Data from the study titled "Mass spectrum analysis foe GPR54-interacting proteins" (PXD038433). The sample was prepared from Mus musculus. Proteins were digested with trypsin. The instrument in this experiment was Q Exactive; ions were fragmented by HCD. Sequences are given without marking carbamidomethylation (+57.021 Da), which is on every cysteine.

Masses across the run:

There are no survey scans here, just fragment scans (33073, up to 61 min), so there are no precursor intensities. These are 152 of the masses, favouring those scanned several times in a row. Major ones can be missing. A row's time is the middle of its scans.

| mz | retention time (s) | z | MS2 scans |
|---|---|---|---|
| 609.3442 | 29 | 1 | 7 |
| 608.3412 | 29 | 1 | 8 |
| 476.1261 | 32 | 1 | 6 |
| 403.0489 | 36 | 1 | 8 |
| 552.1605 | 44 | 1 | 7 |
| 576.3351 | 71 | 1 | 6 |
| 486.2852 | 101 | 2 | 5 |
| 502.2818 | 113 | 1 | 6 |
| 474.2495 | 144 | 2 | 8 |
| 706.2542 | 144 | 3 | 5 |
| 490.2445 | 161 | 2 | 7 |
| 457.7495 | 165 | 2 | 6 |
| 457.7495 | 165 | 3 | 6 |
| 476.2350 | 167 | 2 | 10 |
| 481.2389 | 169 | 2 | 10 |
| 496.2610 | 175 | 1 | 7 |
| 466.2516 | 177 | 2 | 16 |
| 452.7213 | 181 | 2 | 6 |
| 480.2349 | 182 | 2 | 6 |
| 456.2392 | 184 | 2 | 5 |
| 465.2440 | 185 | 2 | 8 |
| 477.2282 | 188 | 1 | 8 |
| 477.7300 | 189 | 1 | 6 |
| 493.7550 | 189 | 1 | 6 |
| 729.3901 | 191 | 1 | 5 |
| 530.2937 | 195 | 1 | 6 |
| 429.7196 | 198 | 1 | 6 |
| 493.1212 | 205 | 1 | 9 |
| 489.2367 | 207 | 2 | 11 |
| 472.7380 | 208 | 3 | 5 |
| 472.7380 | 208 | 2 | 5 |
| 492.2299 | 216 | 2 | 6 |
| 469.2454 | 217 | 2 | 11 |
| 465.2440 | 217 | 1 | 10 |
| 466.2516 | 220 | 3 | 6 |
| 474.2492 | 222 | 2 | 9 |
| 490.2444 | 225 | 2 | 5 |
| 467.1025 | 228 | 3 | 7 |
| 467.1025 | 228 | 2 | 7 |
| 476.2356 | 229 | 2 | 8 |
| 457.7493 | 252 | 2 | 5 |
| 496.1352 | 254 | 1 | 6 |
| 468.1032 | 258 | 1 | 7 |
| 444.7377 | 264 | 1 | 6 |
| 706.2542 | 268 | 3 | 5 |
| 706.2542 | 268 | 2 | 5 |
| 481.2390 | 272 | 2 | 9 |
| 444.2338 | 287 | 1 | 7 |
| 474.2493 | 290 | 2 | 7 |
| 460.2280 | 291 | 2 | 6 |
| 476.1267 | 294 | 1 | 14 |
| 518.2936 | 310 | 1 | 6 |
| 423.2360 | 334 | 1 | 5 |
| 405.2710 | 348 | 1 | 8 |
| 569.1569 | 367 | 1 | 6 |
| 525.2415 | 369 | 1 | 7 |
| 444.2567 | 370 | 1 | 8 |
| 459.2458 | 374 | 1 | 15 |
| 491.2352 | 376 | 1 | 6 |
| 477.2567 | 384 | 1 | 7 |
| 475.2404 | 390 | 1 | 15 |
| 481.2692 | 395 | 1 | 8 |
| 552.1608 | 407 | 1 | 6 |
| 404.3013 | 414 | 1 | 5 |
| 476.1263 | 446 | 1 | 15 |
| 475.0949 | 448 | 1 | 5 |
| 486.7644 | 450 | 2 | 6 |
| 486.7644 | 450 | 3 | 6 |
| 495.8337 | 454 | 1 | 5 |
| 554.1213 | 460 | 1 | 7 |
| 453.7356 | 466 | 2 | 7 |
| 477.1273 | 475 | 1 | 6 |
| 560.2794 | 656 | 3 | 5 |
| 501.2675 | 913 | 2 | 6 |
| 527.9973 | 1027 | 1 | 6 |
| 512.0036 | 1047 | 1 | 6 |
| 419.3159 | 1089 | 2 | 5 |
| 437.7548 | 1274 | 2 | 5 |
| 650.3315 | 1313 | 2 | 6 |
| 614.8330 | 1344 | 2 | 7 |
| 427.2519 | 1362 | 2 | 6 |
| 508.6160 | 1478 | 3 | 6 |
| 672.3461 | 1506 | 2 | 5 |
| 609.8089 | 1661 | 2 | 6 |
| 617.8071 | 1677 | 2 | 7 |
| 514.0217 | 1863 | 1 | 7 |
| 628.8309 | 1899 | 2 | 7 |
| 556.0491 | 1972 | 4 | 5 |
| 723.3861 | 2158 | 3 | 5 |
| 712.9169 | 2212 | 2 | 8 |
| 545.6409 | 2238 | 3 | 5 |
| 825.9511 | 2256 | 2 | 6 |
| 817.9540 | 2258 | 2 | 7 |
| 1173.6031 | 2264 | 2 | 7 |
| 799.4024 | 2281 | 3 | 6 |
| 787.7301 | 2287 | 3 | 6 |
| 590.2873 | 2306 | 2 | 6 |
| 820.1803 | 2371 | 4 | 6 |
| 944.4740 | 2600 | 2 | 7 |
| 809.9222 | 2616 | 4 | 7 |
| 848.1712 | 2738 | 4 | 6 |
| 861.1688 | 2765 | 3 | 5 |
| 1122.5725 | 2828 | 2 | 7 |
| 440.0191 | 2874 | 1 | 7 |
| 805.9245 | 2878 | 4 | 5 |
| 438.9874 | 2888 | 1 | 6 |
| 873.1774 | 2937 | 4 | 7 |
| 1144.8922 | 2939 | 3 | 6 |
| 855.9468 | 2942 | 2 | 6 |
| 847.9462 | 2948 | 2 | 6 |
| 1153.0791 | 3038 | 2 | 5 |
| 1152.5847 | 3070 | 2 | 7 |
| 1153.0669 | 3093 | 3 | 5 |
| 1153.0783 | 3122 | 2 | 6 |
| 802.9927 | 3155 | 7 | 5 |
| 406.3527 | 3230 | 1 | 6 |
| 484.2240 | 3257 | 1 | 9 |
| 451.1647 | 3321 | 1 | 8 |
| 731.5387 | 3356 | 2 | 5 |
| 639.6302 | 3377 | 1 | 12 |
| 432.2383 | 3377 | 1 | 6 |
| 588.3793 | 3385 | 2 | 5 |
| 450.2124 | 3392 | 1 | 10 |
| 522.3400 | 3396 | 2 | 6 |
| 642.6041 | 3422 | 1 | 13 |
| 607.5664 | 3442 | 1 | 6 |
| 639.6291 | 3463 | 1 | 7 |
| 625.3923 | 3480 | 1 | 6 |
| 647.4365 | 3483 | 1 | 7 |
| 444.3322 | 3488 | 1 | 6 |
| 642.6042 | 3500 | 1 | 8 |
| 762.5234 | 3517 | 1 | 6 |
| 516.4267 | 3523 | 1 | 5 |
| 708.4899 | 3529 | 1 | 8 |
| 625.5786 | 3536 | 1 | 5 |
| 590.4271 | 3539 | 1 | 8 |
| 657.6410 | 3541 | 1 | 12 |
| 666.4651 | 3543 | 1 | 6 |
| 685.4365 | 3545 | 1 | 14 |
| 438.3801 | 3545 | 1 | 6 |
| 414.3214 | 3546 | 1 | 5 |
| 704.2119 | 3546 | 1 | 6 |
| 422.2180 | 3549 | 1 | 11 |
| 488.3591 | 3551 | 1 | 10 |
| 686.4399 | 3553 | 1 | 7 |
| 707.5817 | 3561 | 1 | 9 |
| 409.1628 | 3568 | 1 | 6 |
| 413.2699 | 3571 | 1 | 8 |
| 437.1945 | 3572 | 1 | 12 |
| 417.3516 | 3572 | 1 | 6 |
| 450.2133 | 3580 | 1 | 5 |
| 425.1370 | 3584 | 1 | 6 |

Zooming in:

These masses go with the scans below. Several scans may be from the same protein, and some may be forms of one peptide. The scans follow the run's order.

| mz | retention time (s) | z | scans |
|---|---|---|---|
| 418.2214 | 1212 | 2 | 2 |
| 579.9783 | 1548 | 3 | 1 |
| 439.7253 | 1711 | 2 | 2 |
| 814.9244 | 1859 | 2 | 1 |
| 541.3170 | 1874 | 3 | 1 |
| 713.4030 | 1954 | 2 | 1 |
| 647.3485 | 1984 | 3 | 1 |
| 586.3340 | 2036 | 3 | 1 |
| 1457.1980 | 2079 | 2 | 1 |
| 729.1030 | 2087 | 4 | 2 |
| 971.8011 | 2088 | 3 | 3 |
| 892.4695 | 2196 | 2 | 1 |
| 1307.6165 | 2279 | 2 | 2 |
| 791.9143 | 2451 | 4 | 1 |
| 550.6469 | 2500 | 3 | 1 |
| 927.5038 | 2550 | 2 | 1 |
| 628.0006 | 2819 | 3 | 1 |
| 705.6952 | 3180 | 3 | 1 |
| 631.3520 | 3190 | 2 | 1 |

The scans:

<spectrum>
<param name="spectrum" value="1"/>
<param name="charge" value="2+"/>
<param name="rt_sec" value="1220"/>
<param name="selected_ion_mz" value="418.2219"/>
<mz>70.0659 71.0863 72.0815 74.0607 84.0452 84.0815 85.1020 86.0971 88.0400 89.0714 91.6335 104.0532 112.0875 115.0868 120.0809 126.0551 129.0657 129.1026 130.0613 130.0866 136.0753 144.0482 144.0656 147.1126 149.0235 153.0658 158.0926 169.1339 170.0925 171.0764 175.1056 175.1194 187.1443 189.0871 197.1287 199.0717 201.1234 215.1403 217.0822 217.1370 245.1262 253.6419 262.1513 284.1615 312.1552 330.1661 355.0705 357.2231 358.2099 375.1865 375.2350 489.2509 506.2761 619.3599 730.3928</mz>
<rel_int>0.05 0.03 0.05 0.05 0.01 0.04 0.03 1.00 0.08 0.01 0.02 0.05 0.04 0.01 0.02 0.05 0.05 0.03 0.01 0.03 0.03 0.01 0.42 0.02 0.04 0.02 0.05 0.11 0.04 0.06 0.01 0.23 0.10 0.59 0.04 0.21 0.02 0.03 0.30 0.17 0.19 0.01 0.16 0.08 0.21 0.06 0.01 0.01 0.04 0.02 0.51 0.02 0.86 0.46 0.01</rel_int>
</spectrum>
Annotated peaks: 175.1194 [y1], 262.1513 [y2], 375.2350 [y3], 506.2761 [y4], 253.6419 [y4++], 619.3599 [y5], 217.0822 [b2], 330.1661 [b3], 158.0926 [y1-NH3], 245.1262 [y2-NH3], 357.2231 [y3-H2O], 358.2099 [y3-NH3], 489.2509 [y4-NH3], 199.0717 [b2-H2O], 312.1552 [b3-H2O], 88.0400 [a1], 189.0871 [a2], 187.1443 [internal TL-CO], 197.1287 [internal TL-H2O], 201.1234 [internal IS], 215.1403 [internal TL], 74.0607 [imm(T)], 86.0971 [imm(L/I)], 104.0532 [imm(M)], 112.0875 [imm(R-NH3)]
Ranking: {"DTLMISR": "near certain, 98%"}

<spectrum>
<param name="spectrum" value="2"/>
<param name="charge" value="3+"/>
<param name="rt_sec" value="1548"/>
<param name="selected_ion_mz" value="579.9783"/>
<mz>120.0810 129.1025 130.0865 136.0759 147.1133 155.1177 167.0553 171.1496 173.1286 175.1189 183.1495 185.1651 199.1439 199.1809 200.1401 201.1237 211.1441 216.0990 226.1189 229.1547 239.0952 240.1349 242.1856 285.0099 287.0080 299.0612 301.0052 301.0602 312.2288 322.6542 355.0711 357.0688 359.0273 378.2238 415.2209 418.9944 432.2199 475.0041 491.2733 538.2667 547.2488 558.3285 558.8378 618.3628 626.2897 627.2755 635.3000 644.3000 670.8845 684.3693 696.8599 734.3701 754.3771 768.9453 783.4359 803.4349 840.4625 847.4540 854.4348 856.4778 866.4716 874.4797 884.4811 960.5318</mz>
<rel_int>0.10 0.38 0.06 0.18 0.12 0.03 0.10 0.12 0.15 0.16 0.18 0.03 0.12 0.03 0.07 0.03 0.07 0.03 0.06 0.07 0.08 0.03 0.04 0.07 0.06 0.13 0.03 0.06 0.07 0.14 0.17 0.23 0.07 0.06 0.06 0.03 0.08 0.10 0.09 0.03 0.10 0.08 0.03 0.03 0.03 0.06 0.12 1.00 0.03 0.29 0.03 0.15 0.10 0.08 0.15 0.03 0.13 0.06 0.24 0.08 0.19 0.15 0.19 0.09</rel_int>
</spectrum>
Annotated peaks: 175.1189 [y1], 547.2488 [y5], 644.3000 [y6], 322.6542 [y6++], 854.4348 [y8], 684.3693 [b6], 783.4359 [b7], 884.4811 [b8], 491.2733 [b9++], 626.2897 [y6-H2O], 627.2755 [y6-NH3], 866.4716 [b8-H2O]
Ranking: {"IGRIEDVTPIPSD(-18.01)STR": "long shot, 25%", "IGRIEDVTPIPSDST(-18.01)R": "long shot, 10%", "something else": "likely, 65%"}
Same sequence; the site is what is uncertain.

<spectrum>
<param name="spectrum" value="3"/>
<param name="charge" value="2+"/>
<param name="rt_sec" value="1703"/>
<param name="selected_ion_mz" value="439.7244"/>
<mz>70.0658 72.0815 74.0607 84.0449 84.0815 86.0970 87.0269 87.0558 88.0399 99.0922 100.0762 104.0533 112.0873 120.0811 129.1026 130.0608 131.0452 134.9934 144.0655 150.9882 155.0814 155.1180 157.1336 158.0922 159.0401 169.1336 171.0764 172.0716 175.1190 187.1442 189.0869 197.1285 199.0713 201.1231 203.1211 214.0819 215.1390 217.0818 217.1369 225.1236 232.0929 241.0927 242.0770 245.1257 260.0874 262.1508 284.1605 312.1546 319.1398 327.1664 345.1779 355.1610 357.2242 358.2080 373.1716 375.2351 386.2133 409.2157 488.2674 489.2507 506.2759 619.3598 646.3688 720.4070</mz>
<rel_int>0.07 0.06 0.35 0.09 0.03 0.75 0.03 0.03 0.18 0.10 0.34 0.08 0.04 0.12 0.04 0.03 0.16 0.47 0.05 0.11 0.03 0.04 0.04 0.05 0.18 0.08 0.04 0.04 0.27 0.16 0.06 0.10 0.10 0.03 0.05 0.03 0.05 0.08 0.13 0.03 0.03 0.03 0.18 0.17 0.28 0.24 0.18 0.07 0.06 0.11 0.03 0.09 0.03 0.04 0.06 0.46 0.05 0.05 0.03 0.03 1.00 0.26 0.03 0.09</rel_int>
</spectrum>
Relative to scan 1, the neutral mass is about 43.00 Da heavier. Shared peaks include scan 1's y1, y2, y3, y4 and y5. Moved by the same mass: scan 1's b2 to 260.0874, b3 to 373.1716.
Annotated peaks: 175.1190 [y1], 262.1508 [y2], 375.2351 [y3], 506.2759 [y4], 619.3598 [y5], 720.4070 [y6], 159.0401 [b1], 260.0874 [b2], 373.1716 [b3], 158.0922 [y1-NH3], 245.1257 [y2-NH3], 357.2242 [y3-H2O], 358.2080 [y3-NH3], 488.2674 [y4-H2O], 489.2507 [y4-NH3], 242.0770 [b2-H2O], 355.1610 [b3-H2O], 131.0452 [a1], 232.0929 [a2], 345.1779 [a3], 187.1442 [internal TL-CO], 197.1285 [internal TL-H2O], 201.1231 [internal IS], 215.1390 [internal TL], 74.0607 [imm(T)], 86.0970 [imm(L/I)], 88.0399 [imm(D)], 104.0533 [imm(M)], 112.0873 [imm(R-NH3)]
Ranking: {"(+43.01)-DTLMISR": "very likely, 90%"}

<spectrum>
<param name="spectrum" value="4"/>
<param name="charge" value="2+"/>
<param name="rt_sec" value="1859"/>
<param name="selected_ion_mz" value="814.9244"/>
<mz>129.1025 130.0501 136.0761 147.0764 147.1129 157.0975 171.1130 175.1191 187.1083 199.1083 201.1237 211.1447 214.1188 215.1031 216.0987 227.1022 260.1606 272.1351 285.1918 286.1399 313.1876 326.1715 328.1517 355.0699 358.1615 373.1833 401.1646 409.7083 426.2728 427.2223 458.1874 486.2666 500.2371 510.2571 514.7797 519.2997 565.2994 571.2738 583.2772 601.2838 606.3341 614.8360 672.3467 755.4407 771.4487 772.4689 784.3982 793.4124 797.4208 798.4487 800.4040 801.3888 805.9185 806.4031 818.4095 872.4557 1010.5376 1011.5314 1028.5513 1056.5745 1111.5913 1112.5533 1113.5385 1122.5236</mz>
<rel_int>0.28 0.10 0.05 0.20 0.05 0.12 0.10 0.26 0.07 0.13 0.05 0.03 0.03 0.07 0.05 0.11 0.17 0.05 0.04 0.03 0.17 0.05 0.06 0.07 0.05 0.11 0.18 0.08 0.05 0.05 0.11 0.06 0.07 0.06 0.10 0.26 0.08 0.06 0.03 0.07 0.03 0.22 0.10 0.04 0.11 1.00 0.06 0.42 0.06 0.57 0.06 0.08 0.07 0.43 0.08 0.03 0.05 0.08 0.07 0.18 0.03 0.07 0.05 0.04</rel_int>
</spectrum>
Annotated peaks: 175.1191 [y1], 519.2997 [y4], 818.4095 [y7], 409.7083 [y7++], 1028.5513 [y9], 514.7797 [y9++], 565.2994 [y10++], 614.8360 [y11++], 672.3467 [y12++], 157.0975 [b1], 286.1399 [b2], 401.1646 [b3], 500.2371 [b4], 601.2838 [b5], 800.4040 [y7-H2O], 801.3888 [y7-NH3], 1010.5376 [y9-H2O], 1011.5314 [y9-NH3], 1111.5913 [y10-H2O], 1112.5533 [y10-NH3], 583.2772 [b5-H2O], 793.4124 [b7-H2O], 129.1025 [a1], 805.9185 [parent-H2O++], 806.4031 [parent-NH3++], 171.1130 [internal TP-CO], 187.1083 [internal DV-CO], 199.1083 [internal TP], 201.1237 [internal VT], 211.1447 [internal PI], 215.1031 [internal DV], 510.2571 [internal PIPSD]
Ranking: {"(+43.01)-IEDVTPIPSDSTRR": "very likely, 90%"}

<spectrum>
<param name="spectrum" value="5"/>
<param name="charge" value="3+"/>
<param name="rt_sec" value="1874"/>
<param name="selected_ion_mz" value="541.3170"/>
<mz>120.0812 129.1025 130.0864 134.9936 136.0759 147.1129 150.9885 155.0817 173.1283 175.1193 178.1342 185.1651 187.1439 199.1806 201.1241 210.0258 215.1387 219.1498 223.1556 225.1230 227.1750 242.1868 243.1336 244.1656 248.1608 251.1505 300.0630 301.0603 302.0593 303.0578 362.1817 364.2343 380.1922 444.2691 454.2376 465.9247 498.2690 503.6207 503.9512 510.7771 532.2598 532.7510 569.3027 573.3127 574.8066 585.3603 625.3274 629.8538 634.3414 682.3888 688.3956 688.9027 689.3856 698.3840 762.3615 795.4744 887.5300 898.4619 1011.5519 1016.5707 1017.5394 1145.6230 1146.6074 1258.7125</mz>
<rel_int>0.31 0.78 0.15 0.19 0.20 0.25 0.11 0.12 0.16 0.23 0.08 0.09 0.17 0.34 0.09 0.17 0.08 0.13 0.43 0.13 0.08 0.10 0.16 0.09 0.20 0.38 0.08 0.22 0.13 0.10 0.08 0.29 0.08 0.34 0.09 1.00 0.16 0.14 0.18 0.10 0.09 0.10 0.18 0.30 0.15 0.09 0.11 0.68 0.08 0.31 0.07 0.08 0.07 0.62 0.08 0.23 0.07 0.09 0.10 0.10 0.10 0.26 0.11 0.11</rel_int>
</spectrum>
Annotated peaks: 147.1129 [y1], 248.1608 [y2], 887.5300 [y7], 444.2691 [y7++], 1016.5707 [y8], 1145.6230 [y9], 573.3127 [y9++], 629.8538 [y10++], 698.3840 [y11++], 465.9247 [y11+++], 503.6207 [y12+++], 227.1750 [b2], 364.2343 [b3], 129.1025 [y1-H2O], 130.0864 [y1-NH3], 199.1806 [a2], 362.1817 [internal HIE-H2O], 380.1922 [internal HIE], 503.9512 [y12+++ isotope]
Ranking: {"LLHIEELRELQTK": "near certain, 99%"}

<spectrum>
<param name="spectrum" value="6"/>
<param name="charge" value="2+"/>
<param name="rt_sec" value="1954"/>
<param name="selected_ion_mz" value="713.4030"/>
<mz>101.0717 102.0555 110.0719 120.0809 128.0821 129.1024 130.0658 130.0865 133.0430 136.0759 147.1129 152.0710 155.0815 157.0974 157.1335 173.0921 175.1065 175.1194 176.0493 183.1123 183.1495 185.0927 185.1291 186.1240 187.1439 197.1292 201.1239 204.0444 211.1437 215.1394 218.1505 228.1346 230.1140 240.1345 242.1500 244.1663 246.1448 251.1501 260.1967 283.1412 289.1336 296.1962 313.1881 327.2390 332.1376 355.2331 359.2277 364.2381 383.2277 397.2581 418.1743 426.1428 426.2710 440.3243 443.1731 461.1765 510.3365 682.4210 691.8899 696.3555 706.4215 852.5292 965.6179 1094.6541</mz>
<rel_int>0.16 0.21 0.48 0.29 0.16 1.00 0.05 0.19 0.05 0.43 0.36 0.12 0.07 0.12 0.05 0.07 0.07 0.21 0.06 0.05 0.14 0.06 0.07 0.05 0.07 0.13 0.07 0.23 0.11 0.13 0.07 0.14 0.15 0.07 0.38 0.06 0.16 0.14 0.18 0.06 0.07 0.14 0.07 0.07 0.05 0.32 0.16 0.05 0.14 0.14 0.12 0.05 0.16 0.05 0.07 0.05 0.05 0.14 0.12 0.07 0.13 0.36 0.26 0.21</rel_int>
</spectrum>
Annotated peaks: 147.1129 [y1], 260.1967 [y2], 397.2581 [y3], 510.3365 [y4], 682.4210 [y6], 852.5292 [y8], 965.6179 [y9], 1094.6541 [y10], 204.0444 [b1], 332.1376 [b2], 461.1765 [b3], 129.1024 [y1-H2O], 130.0865 [y1-NH3], 443.1731 [b3-H2O], 176.0493 [a1], 102.0555 [imm(E)], 110.0719 [imm(H)], 133.0430 [imm(C(cam))]
Ranking: {"(+43.01)-CKELGITALHIK": "very likely, 85%", "something else": "long shot, 15%"}

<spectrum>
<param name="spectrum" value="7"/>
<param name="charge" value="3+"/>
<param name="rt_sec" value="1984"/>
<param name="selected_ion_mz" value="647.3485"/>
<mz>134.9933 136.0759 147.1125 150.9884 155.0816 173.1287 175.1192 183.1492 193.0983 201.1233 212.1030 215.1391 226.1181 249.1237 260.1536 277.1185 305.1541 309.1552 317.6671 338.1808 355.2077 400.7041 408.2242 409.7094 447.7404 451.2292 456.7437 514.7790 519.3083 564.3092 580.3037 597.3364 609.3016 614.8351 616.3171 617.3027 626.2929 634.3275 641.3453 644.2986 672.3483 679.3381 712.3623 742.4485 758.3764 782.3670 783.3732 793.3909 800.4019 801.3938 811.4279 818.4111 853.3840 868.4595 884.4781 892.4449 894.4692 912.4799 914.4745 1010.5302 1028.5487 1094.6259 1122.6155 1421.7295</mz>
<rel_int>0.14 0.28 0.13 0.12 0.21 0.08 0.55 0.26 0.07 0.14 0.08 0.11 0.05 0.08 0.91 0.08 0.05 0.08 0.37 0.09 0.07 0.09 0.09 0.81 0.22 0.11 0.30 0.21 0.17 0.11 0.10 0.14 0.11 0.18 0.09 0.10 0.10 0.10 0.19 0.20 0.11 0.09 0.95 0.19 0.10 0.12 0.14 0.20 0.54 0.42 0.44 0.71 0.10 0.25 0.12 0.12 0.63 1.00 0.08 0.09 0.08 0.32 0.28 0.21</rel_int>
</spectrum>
Compared with scan 4, this peptide measures about 311.19 Da heavier. Shared peaks include scan 4's y1, y7, y7++, y9, y9++, y11++ and y12++. Moved by the same mass: scan 4's b2 to 597.3364 (b5 here), b3 to 712.3623 (b6 here), b4 to 811.4279 (b7 here), b5 to 912.4799 (b8 here).
Annotated peaks: 175.1192 [y1], 260.1536 [y4++], 634.3275 [y5], 317.6671 [y5++], 818.4111 [y7], 409.7094 [y7++], 1028.5487 [y9], 514.7790 [y9++], 614.8351 [y11++], 672.3483 [y12++], 355.2077 [b3], 597.3364 [b5], 712.3623 [b6], 811.4279 [b7], 912.4799 [b8], 456.7437 [b8++], 1122.6155 [b10], 1421.7295 [b13], 616.3171 [y5-H2O], 617.3027 [y5-NH3], 309.1552 [y5-NH3++], 800.4019 [y7-H2O], 400.7041 [y7-H2O++], 914.4745 [y8-NH3], 1010.5302 [y9-H2O], 338.1808 [b3-NH3], 580.3037 [b5-NH3], 894.4692 [b8-H2O], 447.7404 [b8-H2O++], 884.4781 [a8], 1094.6259 [a10], 641.3453 [parent-H2O+++], 173.1287 [internal VT-CO], 201.1233 [internal VT], 644.2986 [internal PSDSTR]
Ranking: {"(+27.99)-IGRIEDVTPIPSDSTRR": "very likely, 85%", "something else": "long shot, 15%"}

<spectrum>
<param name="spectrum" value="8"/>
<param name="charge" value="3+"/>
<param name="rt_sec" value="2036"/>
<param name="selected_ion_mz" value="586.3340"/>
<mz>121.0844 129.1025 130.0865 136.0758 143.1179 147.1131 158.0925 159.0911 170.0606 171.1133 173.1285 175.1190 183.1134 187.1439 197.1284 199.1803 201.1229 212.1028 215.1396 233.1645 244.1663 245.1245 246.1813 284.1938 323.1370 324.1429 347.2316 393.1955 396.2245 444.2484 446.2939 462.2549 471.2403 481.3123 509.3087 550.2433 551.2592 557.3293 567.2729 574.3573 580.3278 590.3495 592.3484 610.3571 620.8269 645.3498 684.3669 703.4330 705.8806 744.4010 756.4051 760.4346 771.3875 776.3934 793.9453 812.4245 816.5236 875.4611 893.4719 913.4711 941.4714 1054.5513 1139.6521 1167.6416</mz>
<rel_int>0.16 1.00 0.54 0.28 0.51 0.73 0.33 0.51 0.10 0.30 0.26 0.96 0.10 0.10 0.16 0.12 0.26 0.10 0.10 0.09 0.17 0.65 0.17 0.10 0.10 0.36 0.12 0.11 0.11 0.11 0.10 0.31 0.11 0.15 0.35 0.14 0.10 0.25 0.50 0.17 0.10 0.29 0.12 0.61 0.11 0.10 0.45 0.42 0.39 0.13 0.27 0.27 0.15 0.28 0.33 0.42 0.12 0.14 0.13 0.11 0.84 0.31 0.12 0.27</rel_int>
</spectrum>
Annotated peaks: 147.1131 [y1], 246.1813 [y2], 347.2316 [y3], 462.2549 [y4], 590.3495 [y5], 703.4330 [y6], 816.5236 [y7], 793.9453 [y13++], 171.1133 [b2], 684.3669 [b6], 812.4245 [b7], 941.4714 [b8], 471.2403 [b8++], 1054.5513 [b9], 1167.6416 [b10], 705.8806 [b12++], 756.4051 [b13++], 129.1025 [y1-H2O], 130.0865 [y1-NH3], 444.2484 [y4-H2O], 143.1179 [a2], 913.4711 [a8], 580.3278 [parent-H2O+++], 173.1285 [internal TV-CO], 183.1134 [internal TV-H2O], 201.1229 [internal TV]
Ranking: {"AVDRLEQELLKDTVK": "near certain, 99%"}

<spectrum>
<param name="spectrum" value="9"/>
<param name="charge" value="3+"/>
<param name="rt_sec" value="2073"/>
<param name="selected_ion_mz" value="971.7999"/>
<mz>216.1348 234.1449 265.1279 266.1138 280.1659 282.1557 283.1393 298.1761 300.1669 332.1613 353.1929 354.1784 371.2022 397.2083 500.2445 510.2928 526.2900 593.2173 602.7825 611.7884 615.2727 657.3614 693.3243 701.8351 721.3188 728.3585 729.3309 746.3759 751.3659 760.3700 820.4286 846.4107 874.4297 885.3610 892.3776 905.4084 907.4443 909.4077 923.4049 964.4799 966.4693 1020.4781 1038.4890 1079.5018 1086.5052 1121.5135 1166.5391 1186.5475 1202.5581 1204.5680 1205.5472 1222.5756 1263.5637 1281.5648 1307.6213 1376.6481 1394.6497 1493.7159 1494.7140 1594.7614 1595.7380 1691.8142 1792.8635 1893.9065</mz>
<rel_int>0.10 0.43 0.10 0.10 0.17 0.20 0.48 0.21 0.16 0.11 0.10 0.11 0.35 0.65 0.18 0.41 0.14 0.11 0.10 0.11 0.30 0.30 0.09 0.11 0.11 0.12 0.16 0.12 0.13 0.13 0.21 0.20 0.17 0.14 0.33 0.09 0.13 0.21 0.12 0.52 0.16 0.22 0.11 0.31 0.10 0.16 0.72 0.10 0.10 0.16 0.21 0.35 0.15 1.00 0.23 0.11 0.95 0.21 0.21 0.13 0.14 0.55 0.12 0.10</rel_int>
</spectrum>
Annotated peaks: 300.1669 [b3], 371.2022 [b4], 500.2445 [b5], 615.2727 [b6], 892.3776 [b8], 1020.4781 [b9], 1121.5135 [b10], 1222.5756 [b11], 611.7884 [b11++], 282.1557 [b3-H2O], 283.1393 [b3-NH3], 353.1929 [b4-H2O], 354.1784 [b4-NH3], 1204.5680 [b11-H2O], 1205.5472 [b11-NH3], 602.7825 [b11-H2O++]
Ranking: {"NGKAEDNYKTTPAVLDSDGSYFLYN(+0.98)K isolated at M+2": "likely, 65%", "NGKAEDNYKTTPAVLDSDGSYFLYNK isolated at M+3": "long shot, 20%"}
Either deamidation, or the instrument picked a heavier isotope.

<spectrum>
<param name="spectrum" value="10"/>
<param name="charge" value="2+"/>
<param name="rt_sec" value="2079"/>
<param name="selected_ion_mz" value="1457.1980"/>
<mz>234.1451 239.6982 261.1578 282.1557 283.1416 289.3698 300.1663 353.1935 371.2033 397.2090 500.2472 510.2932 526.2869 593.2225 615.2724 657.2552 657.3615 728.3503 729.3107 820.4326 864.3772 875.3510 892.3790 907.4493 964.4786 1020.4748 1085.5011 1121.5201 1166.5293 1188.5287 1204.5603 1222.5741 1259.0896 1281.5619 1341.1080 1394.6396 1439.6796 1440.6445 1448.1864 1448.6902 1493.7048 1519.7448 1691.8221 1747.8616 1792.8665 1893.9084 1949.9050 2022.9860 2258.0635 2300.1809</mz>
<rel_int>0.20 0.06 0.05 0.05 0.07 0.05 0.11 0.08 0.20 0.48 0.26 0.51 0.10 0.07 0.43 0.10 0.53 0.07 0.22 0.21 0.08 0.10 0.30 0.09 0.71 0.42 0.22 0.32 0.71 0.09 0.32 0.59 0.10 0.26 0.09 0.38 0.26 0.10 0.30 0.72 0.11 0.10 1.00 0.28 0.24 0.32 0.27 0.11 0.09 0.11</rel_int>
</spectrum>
Annotated peaks: 261.1578 [y2], 300.1663 [b3], 371.2033 [b4], 500.2472 [b5], 615.2724 [b6], 729.3107 [b7], 892.3790 [b8], 1020.4748 [b9], 1121.5201 [b10], 1222.5741 [b11], 282.1557 [b3-H2O], 283.1416 [b3-NH3], 353.1935 [b4-H2O], 875.3510 [b8-NH3], 1204.5603 [b11-H2O]
Ranking: {"NGKAEDNYKTTPAVLDSDGSYFLYNK isolated at M+3": "likely, 75%", "NGKAEDNYKTTPAVLDSDGSYFLYN(+0.98)K isolated at M+2": "long shot, 15%"}
Either deamidation, or the instrument picked a heavier isotope.

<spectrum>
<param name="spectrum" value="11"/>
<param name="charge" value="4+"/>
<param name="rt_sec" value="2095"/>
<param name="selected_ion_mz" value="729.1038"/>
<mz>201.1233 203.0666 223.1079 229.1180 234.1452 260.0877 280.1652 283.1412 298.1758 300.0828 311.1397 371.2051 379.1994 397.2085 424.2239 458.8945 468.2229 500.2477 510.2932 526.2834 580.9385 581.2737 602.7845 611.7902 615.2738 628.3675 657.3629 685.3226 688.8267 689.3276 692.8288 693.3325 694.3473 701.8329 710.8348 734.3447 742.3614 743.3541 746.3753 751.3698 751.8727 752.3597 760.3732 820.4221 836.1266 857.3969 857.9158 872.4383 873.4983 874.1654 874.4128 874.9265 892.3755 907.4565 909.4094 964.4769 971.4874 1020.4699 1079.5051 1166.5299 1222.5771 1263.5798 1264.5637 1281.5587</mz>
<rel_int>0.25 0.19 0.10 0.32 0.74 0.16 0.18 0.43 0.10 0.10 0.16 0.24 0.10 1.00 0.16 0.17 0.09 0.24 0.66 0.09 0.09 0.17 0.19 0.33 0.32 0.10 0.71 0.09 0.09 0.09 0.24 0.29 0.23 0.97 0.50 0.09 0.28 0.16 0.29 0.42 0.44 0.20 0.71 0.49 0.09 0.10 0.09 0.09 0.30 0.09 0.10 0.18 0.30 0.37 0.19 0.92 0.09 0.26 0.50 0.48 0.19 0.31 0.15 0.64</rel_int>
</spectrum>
Annotated peaks: 424.2239 [y3], 371.2051 [b4], 500.2477 [b5], 615.2738 [b6], 892.3755 [b8], 1020.4699 [b9], 1222.5771 [b11], 611.7902 [b11++], 751.8727 [y13-H2O++], 752.3597 [y13-NH3++], 283.1412 [b3-NH3], 602.7845 [b11-H2O++]
Ranking: {"NGKAEDNYKTTPAVLDSDGSYFLYNK isolated at M+3": "very likely, 85%", "something else": "long shot, 15%"}

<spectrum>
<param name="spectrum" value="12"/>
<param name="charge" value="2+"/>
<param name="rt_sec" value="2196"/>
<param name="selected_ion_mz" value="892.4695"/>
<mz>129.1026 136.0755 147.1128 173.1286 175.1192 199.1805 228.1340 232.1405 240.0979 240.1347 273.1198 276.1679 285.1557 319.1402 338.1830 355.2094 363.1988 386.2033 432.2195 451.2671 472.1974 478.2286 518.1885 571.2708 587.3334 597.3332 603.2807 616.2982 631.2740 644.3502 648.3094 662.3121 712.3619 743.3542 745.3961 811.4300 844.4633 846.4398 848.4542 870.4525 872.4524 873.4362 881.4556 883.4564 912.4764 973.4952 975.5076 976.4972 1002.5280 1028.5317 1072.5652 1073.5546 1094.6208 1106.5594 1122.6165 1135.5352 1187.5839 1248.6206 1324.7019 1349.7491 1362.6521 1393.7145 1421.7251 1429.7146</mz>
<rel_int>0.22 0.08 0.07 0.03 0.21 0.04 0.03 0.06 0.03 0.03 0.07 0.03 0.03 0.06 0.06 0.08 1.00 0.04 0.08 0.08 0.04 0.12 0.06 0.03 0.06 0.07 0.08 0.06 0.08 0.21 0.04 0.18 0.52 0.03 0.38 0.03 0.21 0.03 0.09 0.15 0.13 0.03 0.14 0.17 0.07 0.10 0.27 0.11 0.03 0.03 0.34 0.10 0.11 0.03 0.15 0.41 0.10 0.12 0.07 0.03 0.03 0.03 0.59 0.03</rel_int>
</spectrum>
Against scan 7, this peptide measures about 156.10 Da lighter. The peaks in common include scan 7's b3, b5, b6, b7, b8, b10, b13 and y1. Moved by the same mass: scan 7's y5 to 478.2286 (y4 here), y7 to 662.3121 (y6 here), y9 to 872.4524 (y8 here).
Annotated peaks: 175.1192 [y1], 276.1679 [y2], 363.1988 [y3], 478.2286 [y4], 662.3121 [y6], 872.4524 [y8], 973.4952 [y9], 1072.5652 [y10], 1187.5839 [y11], 1429.7146 [y13], 355.2094 [b3], 597.3332 [b5], 712.3619 [b6], 811.4300 [b7], 912.4764 [b8], 1122.6165 [b10], 1421.7251 [b13], 338.1830 [b3-NH3], 451.2671 [b4-NH3], 1094.6208 [a10], 883.4564 [parent-H2O++]
Ranking: {"(+27.99)-IGRIEDVTPIPSDSTR": "very likely, 85%", "something else": "long shot, 15%"}

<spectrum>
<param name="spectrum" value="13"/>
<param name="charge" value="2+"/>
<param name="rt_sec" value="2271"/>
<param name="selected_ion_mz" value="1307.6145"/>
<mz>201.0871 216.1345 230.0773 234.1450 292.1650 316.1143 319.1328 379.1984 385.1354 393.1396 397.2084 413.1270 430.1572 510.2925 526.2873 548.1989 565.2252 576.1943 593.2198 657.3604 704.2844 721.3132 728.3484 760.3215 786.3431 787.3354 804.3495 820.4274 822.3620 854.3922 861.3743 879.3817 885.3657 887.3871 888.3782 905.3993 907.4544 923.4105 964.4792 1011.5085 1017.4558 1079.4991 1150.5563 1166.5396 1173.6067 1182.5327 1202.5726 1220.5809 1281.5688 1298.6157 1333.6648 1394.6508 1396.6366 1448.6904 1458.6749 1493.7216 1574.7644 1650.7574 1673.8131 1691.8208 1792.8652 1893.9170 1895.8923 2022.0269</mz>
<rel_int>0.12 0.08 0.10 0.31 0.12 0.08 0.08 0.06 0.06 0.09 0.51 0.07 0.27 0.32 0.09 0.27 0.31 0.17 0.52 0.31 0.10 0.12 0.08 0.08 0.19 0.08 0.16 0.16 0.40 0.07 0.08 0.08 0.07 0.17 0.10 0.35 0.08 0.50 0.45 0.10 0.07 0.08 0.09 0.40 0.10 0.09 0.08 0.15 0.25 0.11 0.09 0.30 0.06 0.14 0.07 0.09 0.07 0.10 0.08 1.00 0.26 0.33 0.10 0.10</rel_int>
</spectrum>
Annotated peaks: 201.0871 [b2], 316.1143 [b3], 430.1572 [b4], 593.2198 [b5], 721.3132 [b6], 822.3620 [b7], 923.4105 [b8], 413.1270 [b4-NH3], 576.1943 [b5-NH3], 704.2844 [b6-NH3], 804.3495 [b7-H2O], 905.3993 [b8-H2O], 565.2252 [a5], 393.1396 [internal DNY]
Ranking: {"AEDNYKTTPAVLDSDGSYFLYN(+0.98)K isolated at M+2": "likely, 65%", "AEDNYKTTPAVLDSDGSYFLYNK isolated at M+3": "long shot, 10%", "something else": "long shot, 25%"}
Either deamidation, or the instrument picked a heavier isotope.

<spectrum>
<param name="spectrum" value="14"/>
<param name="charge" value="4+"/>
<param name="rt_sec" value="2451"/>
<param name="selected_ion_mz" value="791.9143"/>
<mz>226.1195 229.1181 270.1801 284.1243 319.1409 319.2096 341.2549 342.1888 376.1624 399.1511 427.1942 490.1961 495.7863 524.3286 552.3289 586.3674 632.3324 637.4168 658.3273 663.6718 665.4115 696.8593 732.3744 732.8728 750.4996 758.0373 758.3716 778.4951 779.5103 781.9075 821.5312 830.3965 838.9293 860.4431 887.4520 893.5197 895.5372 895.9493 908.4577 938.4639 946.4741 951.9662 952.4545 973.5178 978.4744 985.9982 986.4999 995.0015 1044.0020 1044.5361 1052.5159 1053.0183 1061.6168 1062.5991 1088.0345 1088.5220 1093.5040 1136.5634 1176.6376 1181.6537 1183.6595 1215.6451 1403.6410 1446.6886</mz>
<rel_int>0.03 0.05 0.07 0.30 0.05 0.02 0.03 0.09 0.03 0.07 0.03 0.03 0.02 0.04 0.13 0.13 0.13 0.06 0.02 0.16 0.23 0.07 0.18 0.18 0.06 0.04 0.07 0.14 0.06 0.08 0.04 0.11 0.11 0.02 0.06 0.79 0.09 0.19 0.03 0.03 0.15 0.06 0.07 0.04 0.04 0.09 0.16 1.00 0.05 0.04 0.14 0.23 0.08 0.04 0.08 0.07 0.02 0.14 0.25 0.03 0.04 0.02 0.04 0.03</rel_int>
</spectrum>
Annotated peaks: 586.3674 [y5], 632.3324 [y10++], 696.8593 [y11++], 732.3744 [y12++], 781.9075 [y13++], 838.9293 [y14++], 895.9493 [y15++], 946.4741 [y16++], 995.0015 [y17++], 663.6718 [y17+++], 1052.5159 [y18++], 1088.0345 [y19++], 1136.5634 [y20++], 758.0373 [y20+++], 342.1888 [b3], 552.3289 [b5], 665.4115 [b6], 778.4951 [b7], 893.5197 [b8], 495.7863 [b9++], 1061.6168 [b10], 1176.6376 [b11], 985.9982 [y17-H2O++], 986.4999 [y17-NH3++], 1044.0020 [y18-NH3++], 1053.0183 [b20-NH3++], 524.3286 [a5], 637.4168 [a6], 750.4996 [a7], 229.1181 [internal LD], 284.1243 [internal DPA], 399.1511 [internal DPAD], 427.1942 [internal PTNN], 732.8728 [y12++ isotope], 758.3716 [y20+++ isotope]
Ranking: {"GQRPIILDPADPTNNVAEGYRWDIVAQR": "near certain, 99%"}

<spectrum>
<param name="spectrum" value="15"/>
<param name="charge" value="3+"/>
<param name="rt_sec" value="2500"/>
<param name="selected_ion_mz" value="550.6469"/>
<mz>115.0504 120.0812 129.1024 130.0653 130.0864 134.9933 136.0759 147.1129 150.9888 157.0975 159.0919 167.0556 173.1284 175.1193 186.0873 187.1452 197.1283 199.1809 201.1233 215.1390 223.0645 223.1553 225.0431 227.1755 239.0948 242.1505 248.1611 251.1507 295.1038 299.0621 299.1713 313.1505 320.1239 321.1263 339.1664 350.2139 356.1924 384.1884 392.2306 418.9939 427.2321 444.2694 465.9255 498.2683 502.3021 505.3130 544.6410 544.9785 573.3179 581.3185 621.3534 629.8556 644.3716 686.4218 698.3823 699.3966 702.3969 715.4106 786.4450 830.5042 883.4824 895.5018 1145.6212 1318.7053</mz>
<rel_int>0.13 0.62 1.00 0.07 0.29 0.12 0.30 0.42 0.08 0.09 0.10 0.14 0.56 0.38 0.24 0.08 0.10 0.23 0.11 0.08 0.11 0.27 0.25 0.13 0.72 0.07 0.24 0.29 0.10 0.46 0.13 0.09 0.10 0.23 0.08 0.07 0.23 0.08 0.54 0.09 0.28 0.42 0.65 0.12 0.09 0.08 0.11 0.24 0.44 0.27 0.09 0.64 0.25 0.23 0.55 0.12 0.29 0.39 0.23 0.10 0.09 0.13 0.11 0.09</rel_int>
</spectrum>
Against scan 5, the neutral mass is about 27.99 Da heavier. Recurring here: scan 5's y1, y2, y7++, y9, y9++, y10++, y11++ and y11+++. Moved by the same mass: scan 5's b3 to 392.2306.
Annotated peaks: 147.1129 [y1], 248.1611 [y2], 444.2694 [y7++], 1145.6212 [y9], 573.3179 [y9++], 629.8556 [y10++], 698.3823 [y11++], 465.9255 [y11+++], 392.2306 [b3], 505.3130 [b4], 581.3185 [b9++], 129.1024 [y1-H2O], 130.0864 [y1-NH3], 227.1755 [a2], 544.6410 [parent-H2O+++], 544.9785 [parent-NH3+++]
Ranking: {"(+27.99)-LLHIEELRELQTK": "very likely, 85%", "something else": "long shot, 15%"}

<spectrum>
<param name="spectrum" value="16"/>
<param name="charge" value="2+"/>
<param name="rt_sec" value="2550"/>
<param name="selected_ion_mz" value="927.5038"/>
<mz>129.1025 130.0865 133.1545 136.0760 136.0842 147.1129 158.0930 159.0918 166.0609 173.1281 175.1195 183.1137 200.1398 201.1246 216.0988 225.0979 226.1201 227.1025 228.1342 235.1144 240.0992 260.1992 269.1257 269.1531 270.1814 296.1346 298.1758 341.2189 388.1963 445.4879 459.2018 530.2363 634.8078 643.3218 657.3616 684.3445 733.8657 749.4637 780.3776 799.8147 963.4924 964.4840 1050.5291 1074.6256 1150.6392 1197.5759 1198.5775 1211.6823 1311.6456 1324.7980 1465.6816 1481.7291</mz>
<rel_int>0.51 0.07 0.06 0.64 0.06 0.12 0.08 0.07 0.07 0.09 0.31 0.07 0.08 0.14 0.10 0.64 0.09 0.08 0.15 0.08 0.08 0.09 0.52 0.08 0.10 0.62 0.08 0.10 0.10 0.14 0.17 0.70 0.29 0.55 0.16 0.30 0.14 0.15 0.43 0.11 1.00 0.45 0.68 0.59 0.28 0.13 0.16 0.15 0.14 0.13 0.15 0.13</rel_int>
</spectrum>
Annotated peaks: 147.1129 [y1], 260.1992 [y2], 749.4637 [y6], 1074.6256 [y9], 1211.6823 [y10], 225.0979 [b2], 296.1346 [b3], 459.2018 [b4], 530.2363 [b5], 643.3218 [b6], 780.3776 [b7], 634.8078 [b11++], 684.3445 [b12++], 129.1025 [y1-H2O], 130.0865 [y1-NH3], 200.1398 [internal LN-CO], 228.1342 [internal LN], 341.2189 [internal LNL], 136.0760 [imm(Y)]
Ranking: {"SHAYAIHPLDYVLNLK": "near certain, 99%"}

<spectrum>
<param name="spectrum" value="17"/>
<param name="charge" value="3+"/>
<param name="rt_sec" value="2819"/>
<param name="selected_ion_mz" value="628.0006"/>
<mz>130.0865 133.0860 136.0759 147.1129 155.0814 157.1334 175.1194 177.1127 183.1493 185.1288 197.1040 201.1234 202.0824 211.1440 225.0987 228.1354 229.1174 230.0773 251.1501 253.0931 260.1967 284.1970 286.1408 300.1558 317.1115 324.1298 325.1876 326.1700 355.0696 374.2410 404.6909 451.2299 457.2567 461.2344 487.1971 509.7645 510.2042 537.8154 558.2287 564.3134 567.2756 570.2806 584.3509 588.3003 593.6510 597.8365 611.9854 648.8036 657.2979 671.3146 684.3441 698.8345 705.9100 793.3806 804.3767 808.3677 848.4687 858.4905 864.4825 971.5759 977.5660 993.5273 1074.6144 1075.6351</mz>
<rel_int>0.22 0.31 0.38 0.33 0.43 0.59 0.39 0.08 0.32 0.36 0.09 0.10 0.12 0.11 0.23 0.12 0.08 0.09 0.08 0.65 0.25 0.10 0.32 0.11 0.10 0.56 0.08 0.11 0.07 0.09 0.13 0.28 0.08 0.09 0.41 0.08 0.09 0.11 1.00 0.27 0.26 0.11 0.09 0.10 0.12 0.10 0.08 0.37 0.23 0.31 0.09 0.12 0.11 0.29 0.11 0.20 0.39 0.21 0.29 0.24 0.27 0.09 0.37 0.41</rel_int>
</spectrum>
Against scan 16, this peptide measures about 27.99 Da heavier. The peaks in common include scan 16's y1, y2 and y9. Shifted by that mass: that scan's b3 to 324.1298, b4 to 487.1971, b5 to 558.2287, b6 to 671.3146, b7 to 808.3677.
Annotated peaks: 147.1129 [y1], 260.1967 [y2], 374.2410 [y3], 864.4825 [y7], 977.5660 [y8], 1074.6144 [y9], 537.8154 [y9++], 253.0931 [b2], 324.1298 [b3], 487.1971 [b4], 558.2287 [b5], 671.3146 [b6], 808.3677 [b7], 404.6909 [b7++], 567.2756 [b10++], 648.8036 [b11++], 130.0865 [y1-NH3], 225.0987 [a2], 157.1334 [internal AI-CO], 183.1493 [internal PL-CO], 185.1288 [internal AI], 201.1234 [internal LD-CO], 211.1440 [internal PL], 228.1354 [internal LN], 229.1174 [internal LD], 251.1501 [internal IH], 326.1700 [internal PLD], 588.3003 [internal PLDYV], 136.0759 [imm(Y)]
Ranking: {"(+27.99)-SHAYAIHPLDYVLNLK": "very likely, 85%", "something else": "long shot, 15%"}

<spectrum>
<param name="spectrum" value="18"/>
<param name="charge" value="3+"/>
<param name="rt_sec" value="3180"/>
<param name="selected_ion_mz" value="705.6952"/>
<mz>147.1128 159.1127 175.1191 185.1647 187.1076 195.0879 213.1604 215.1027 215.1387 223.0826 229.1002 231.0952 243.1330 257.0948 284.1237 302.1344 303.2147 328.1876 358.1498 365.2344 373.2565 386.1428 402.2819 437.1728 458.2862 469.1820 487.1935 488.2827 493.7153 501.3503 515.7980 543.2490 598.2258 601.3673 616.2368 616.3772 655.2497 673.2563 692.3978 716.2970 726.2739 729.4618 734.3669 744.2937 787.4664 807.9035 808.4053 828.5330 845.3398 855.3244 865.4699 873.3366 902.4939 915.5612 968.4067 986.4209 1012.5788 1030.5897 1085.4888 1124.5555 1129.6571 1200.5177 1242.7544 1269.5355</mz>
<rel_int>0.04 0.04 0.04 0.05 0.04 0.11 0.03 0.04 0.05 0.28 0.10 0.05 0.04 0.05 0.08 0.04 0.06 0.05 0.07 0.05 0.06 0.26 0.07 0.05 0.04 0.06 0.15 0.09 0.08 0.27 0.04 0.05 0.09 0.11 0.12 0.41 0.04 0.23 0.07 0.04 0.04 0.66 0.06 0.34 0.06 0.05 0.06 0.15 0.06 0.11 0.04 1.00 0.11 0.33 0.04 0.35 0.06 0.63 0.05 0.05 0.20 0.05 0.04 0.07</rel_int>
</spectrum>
Annotated peaks: 147.1128 [y1], 303.2147 [y2], 402.2819 [y3], 501.3503 [y4], 616.3772 [y5], 729.4618 [y6], 365.2344 [y6++], 828.5330 [y7], 915.5612 [y8], 458.2862 [y8++], 1030.5897 [y9], 515.7980 [y9++], 1129.6571 [y10], 865.4699 [y16++], 223.0826 [b2], 386.1428 [b3], 487.1935 [b4], 616.2368 [b5], 673.2563 [b6], 744.2937 [b7], 873.3366 [b8], 437.1728 [b8++], 986.4209 [b9], 493.7153 [b9++], 1085.4888 [b10], 543.2490 [b10++], 1200.5177 [b11], 1012.5788 [y9-H2O], 469.1820 [b4-H2O], 598.2258 [b5-H2O], 655.2497 [b6-H2O], 855.3244 [b8-H2O], 968.4067 [b9-H2O], 1269.5355 [b12-H2O], 195.0879 [a2], 358.1498 [a3], 716.2970 [a7], 845.3398 [a8], 159.1127 [internal SV-CO], 185.1647 [internal LV-CO], 187.1076 [internal SV], 213.1604 [internal LV], 215.1027 [internal VD], 215.1387 [internal EL-CO], 231.0952 [internal TE], 243.1330 [internal EL], 284.1237 [internal VDS-H2O], 302.1344 [internal VDS], 328.1876 [internal LVD]
Ranking: {"(+27.99)-GHYTEGAELVDSVLDVVRK": "very likely, 90%"}

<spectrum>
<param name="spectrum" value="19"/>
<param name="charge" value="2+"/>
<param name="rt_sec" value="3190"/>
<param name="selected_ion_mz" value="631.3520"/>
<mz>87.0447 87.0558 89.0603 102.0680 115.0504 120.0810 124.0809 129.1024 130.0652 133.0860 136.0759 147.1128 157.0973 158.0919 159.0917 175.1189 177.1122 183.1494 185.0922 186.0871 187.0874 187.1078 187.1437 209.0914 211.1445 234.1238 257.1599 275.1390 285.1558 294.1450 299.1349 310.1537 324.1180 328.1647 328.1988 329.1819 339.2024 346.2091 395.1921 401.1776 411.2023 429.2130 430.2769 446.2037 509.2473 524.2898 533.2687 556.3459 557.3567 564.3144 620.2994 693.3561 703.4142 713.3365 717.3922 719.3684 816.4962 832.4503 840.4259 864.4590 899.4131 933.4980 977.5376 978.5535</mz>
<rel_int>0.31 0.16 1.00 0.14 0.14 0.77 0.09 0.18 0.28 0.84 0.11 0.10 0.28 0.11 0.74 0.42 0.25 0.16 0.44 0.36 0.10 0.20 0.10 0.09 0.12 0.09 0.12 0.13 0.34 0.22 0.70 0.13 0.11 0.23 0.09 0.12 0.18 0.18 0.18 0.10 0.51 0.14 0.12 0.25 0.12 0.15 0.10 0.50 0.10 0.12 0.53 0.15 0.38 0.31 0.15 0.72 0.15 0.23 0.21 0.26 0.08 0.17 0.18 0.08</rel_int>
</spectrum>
Annotated peaks: 175.1189 [y1], 430.2769 [y4], 864.4590 [y8], 977.5376 [y9], 115.0504 [b1], 186.0871 [b2], 285.1558 [b3], 717.3922 [b7], 87.0558 [a1], 158.0919 [a2], 257.1599 [a3], 120.0810 [imm(F)]
Ranking: {"(+43.01)-AAVLFATDIAAR": "very likely, 85%", "something else": "long shot, 15%"}

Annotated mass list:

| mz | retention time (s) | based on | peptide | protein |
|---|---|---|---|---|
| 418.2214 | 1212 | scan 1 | DTLMISR | - |
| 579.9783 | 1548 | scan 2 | IGRIEDVTPIPSD(-18.01)STR (only a guess) | Rps14, if the peptide is right |
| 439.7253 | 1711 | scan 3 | (+43.01)-DTLMISR | - |
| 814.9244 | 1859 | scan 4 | (+43.01)-IEDVTPIPSDSTRR | Rps14 |
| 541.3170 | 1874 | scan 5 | LLHIEELRELQTK | RTRAF |
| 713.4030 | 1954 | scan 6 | (+43.01)-CKELGITALHIK | Rps14 |
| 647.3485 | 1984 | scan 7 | (+27.99)-IGRIEDVTPIPSDSTRR | Rps14 |
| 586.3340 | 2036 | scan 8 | AVDRLEQELLKDTVK | Ccdc137 |
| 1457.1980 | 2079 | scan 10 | NGKAEDNYKTTPAVLDSDGSYFLYNK isolated at M+3 (uncertain) | - |
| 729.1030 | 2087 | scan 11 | NGKAEDNYKTTPAVLDSDGSYFLYNK isolated at M+3 | - |
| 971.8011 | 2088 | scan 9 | NGKAEDNYKTTPAVLDSDGSYFLYN(+0.98)K isolated at M+2 (uncertain) | - |
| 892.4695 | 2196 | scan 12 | (+27.99)-IGRIEDVTPIPSDSTR | Rps14 |
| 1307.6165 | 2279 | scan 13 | AEDNYKTTPAVLDSDGSYFLYN(+0.98)K isolated at M+2 (uncertain) | - |
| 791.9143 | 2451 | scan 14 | GQRPIILDPADPTNNVAEGYRWDIVAQR | Oasl1 |
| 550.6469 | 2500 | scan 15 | (+27.99)-LLHIEELRELQTK | RTRAF |
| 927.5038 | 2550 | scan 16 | SHAYAIHPLDYVLNLK | Oasl1 |
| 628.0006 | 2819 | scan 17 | (+27.99)-SHAYAIHPLDYVLNLK | Oasl1 |
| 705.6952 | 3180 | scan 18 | (+27.99)-GHYTEGAELVDSVLDVVRK | Tubb5 (or a close relative) |
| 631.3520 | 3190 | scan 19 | (+43.01)-AAVLFATDIAAR | Ddx10 |

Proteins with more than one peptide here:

- Scans 4, 6, 7 and 12: 4 peptides of Small ribosomal subunit protein uS11 (Rps14, P62264). These scans cover residues 85-96 and 126-142 of its 151 residues. Scan 2 may belong here too.
- Scans 14, 16 and 17: 2 peptides of 2'-5'-oligoadenylate synthase-like protein 1 (Oasl1, Q8VI94). These scans cover residues 294-321 and 441-456 of its 511 residues.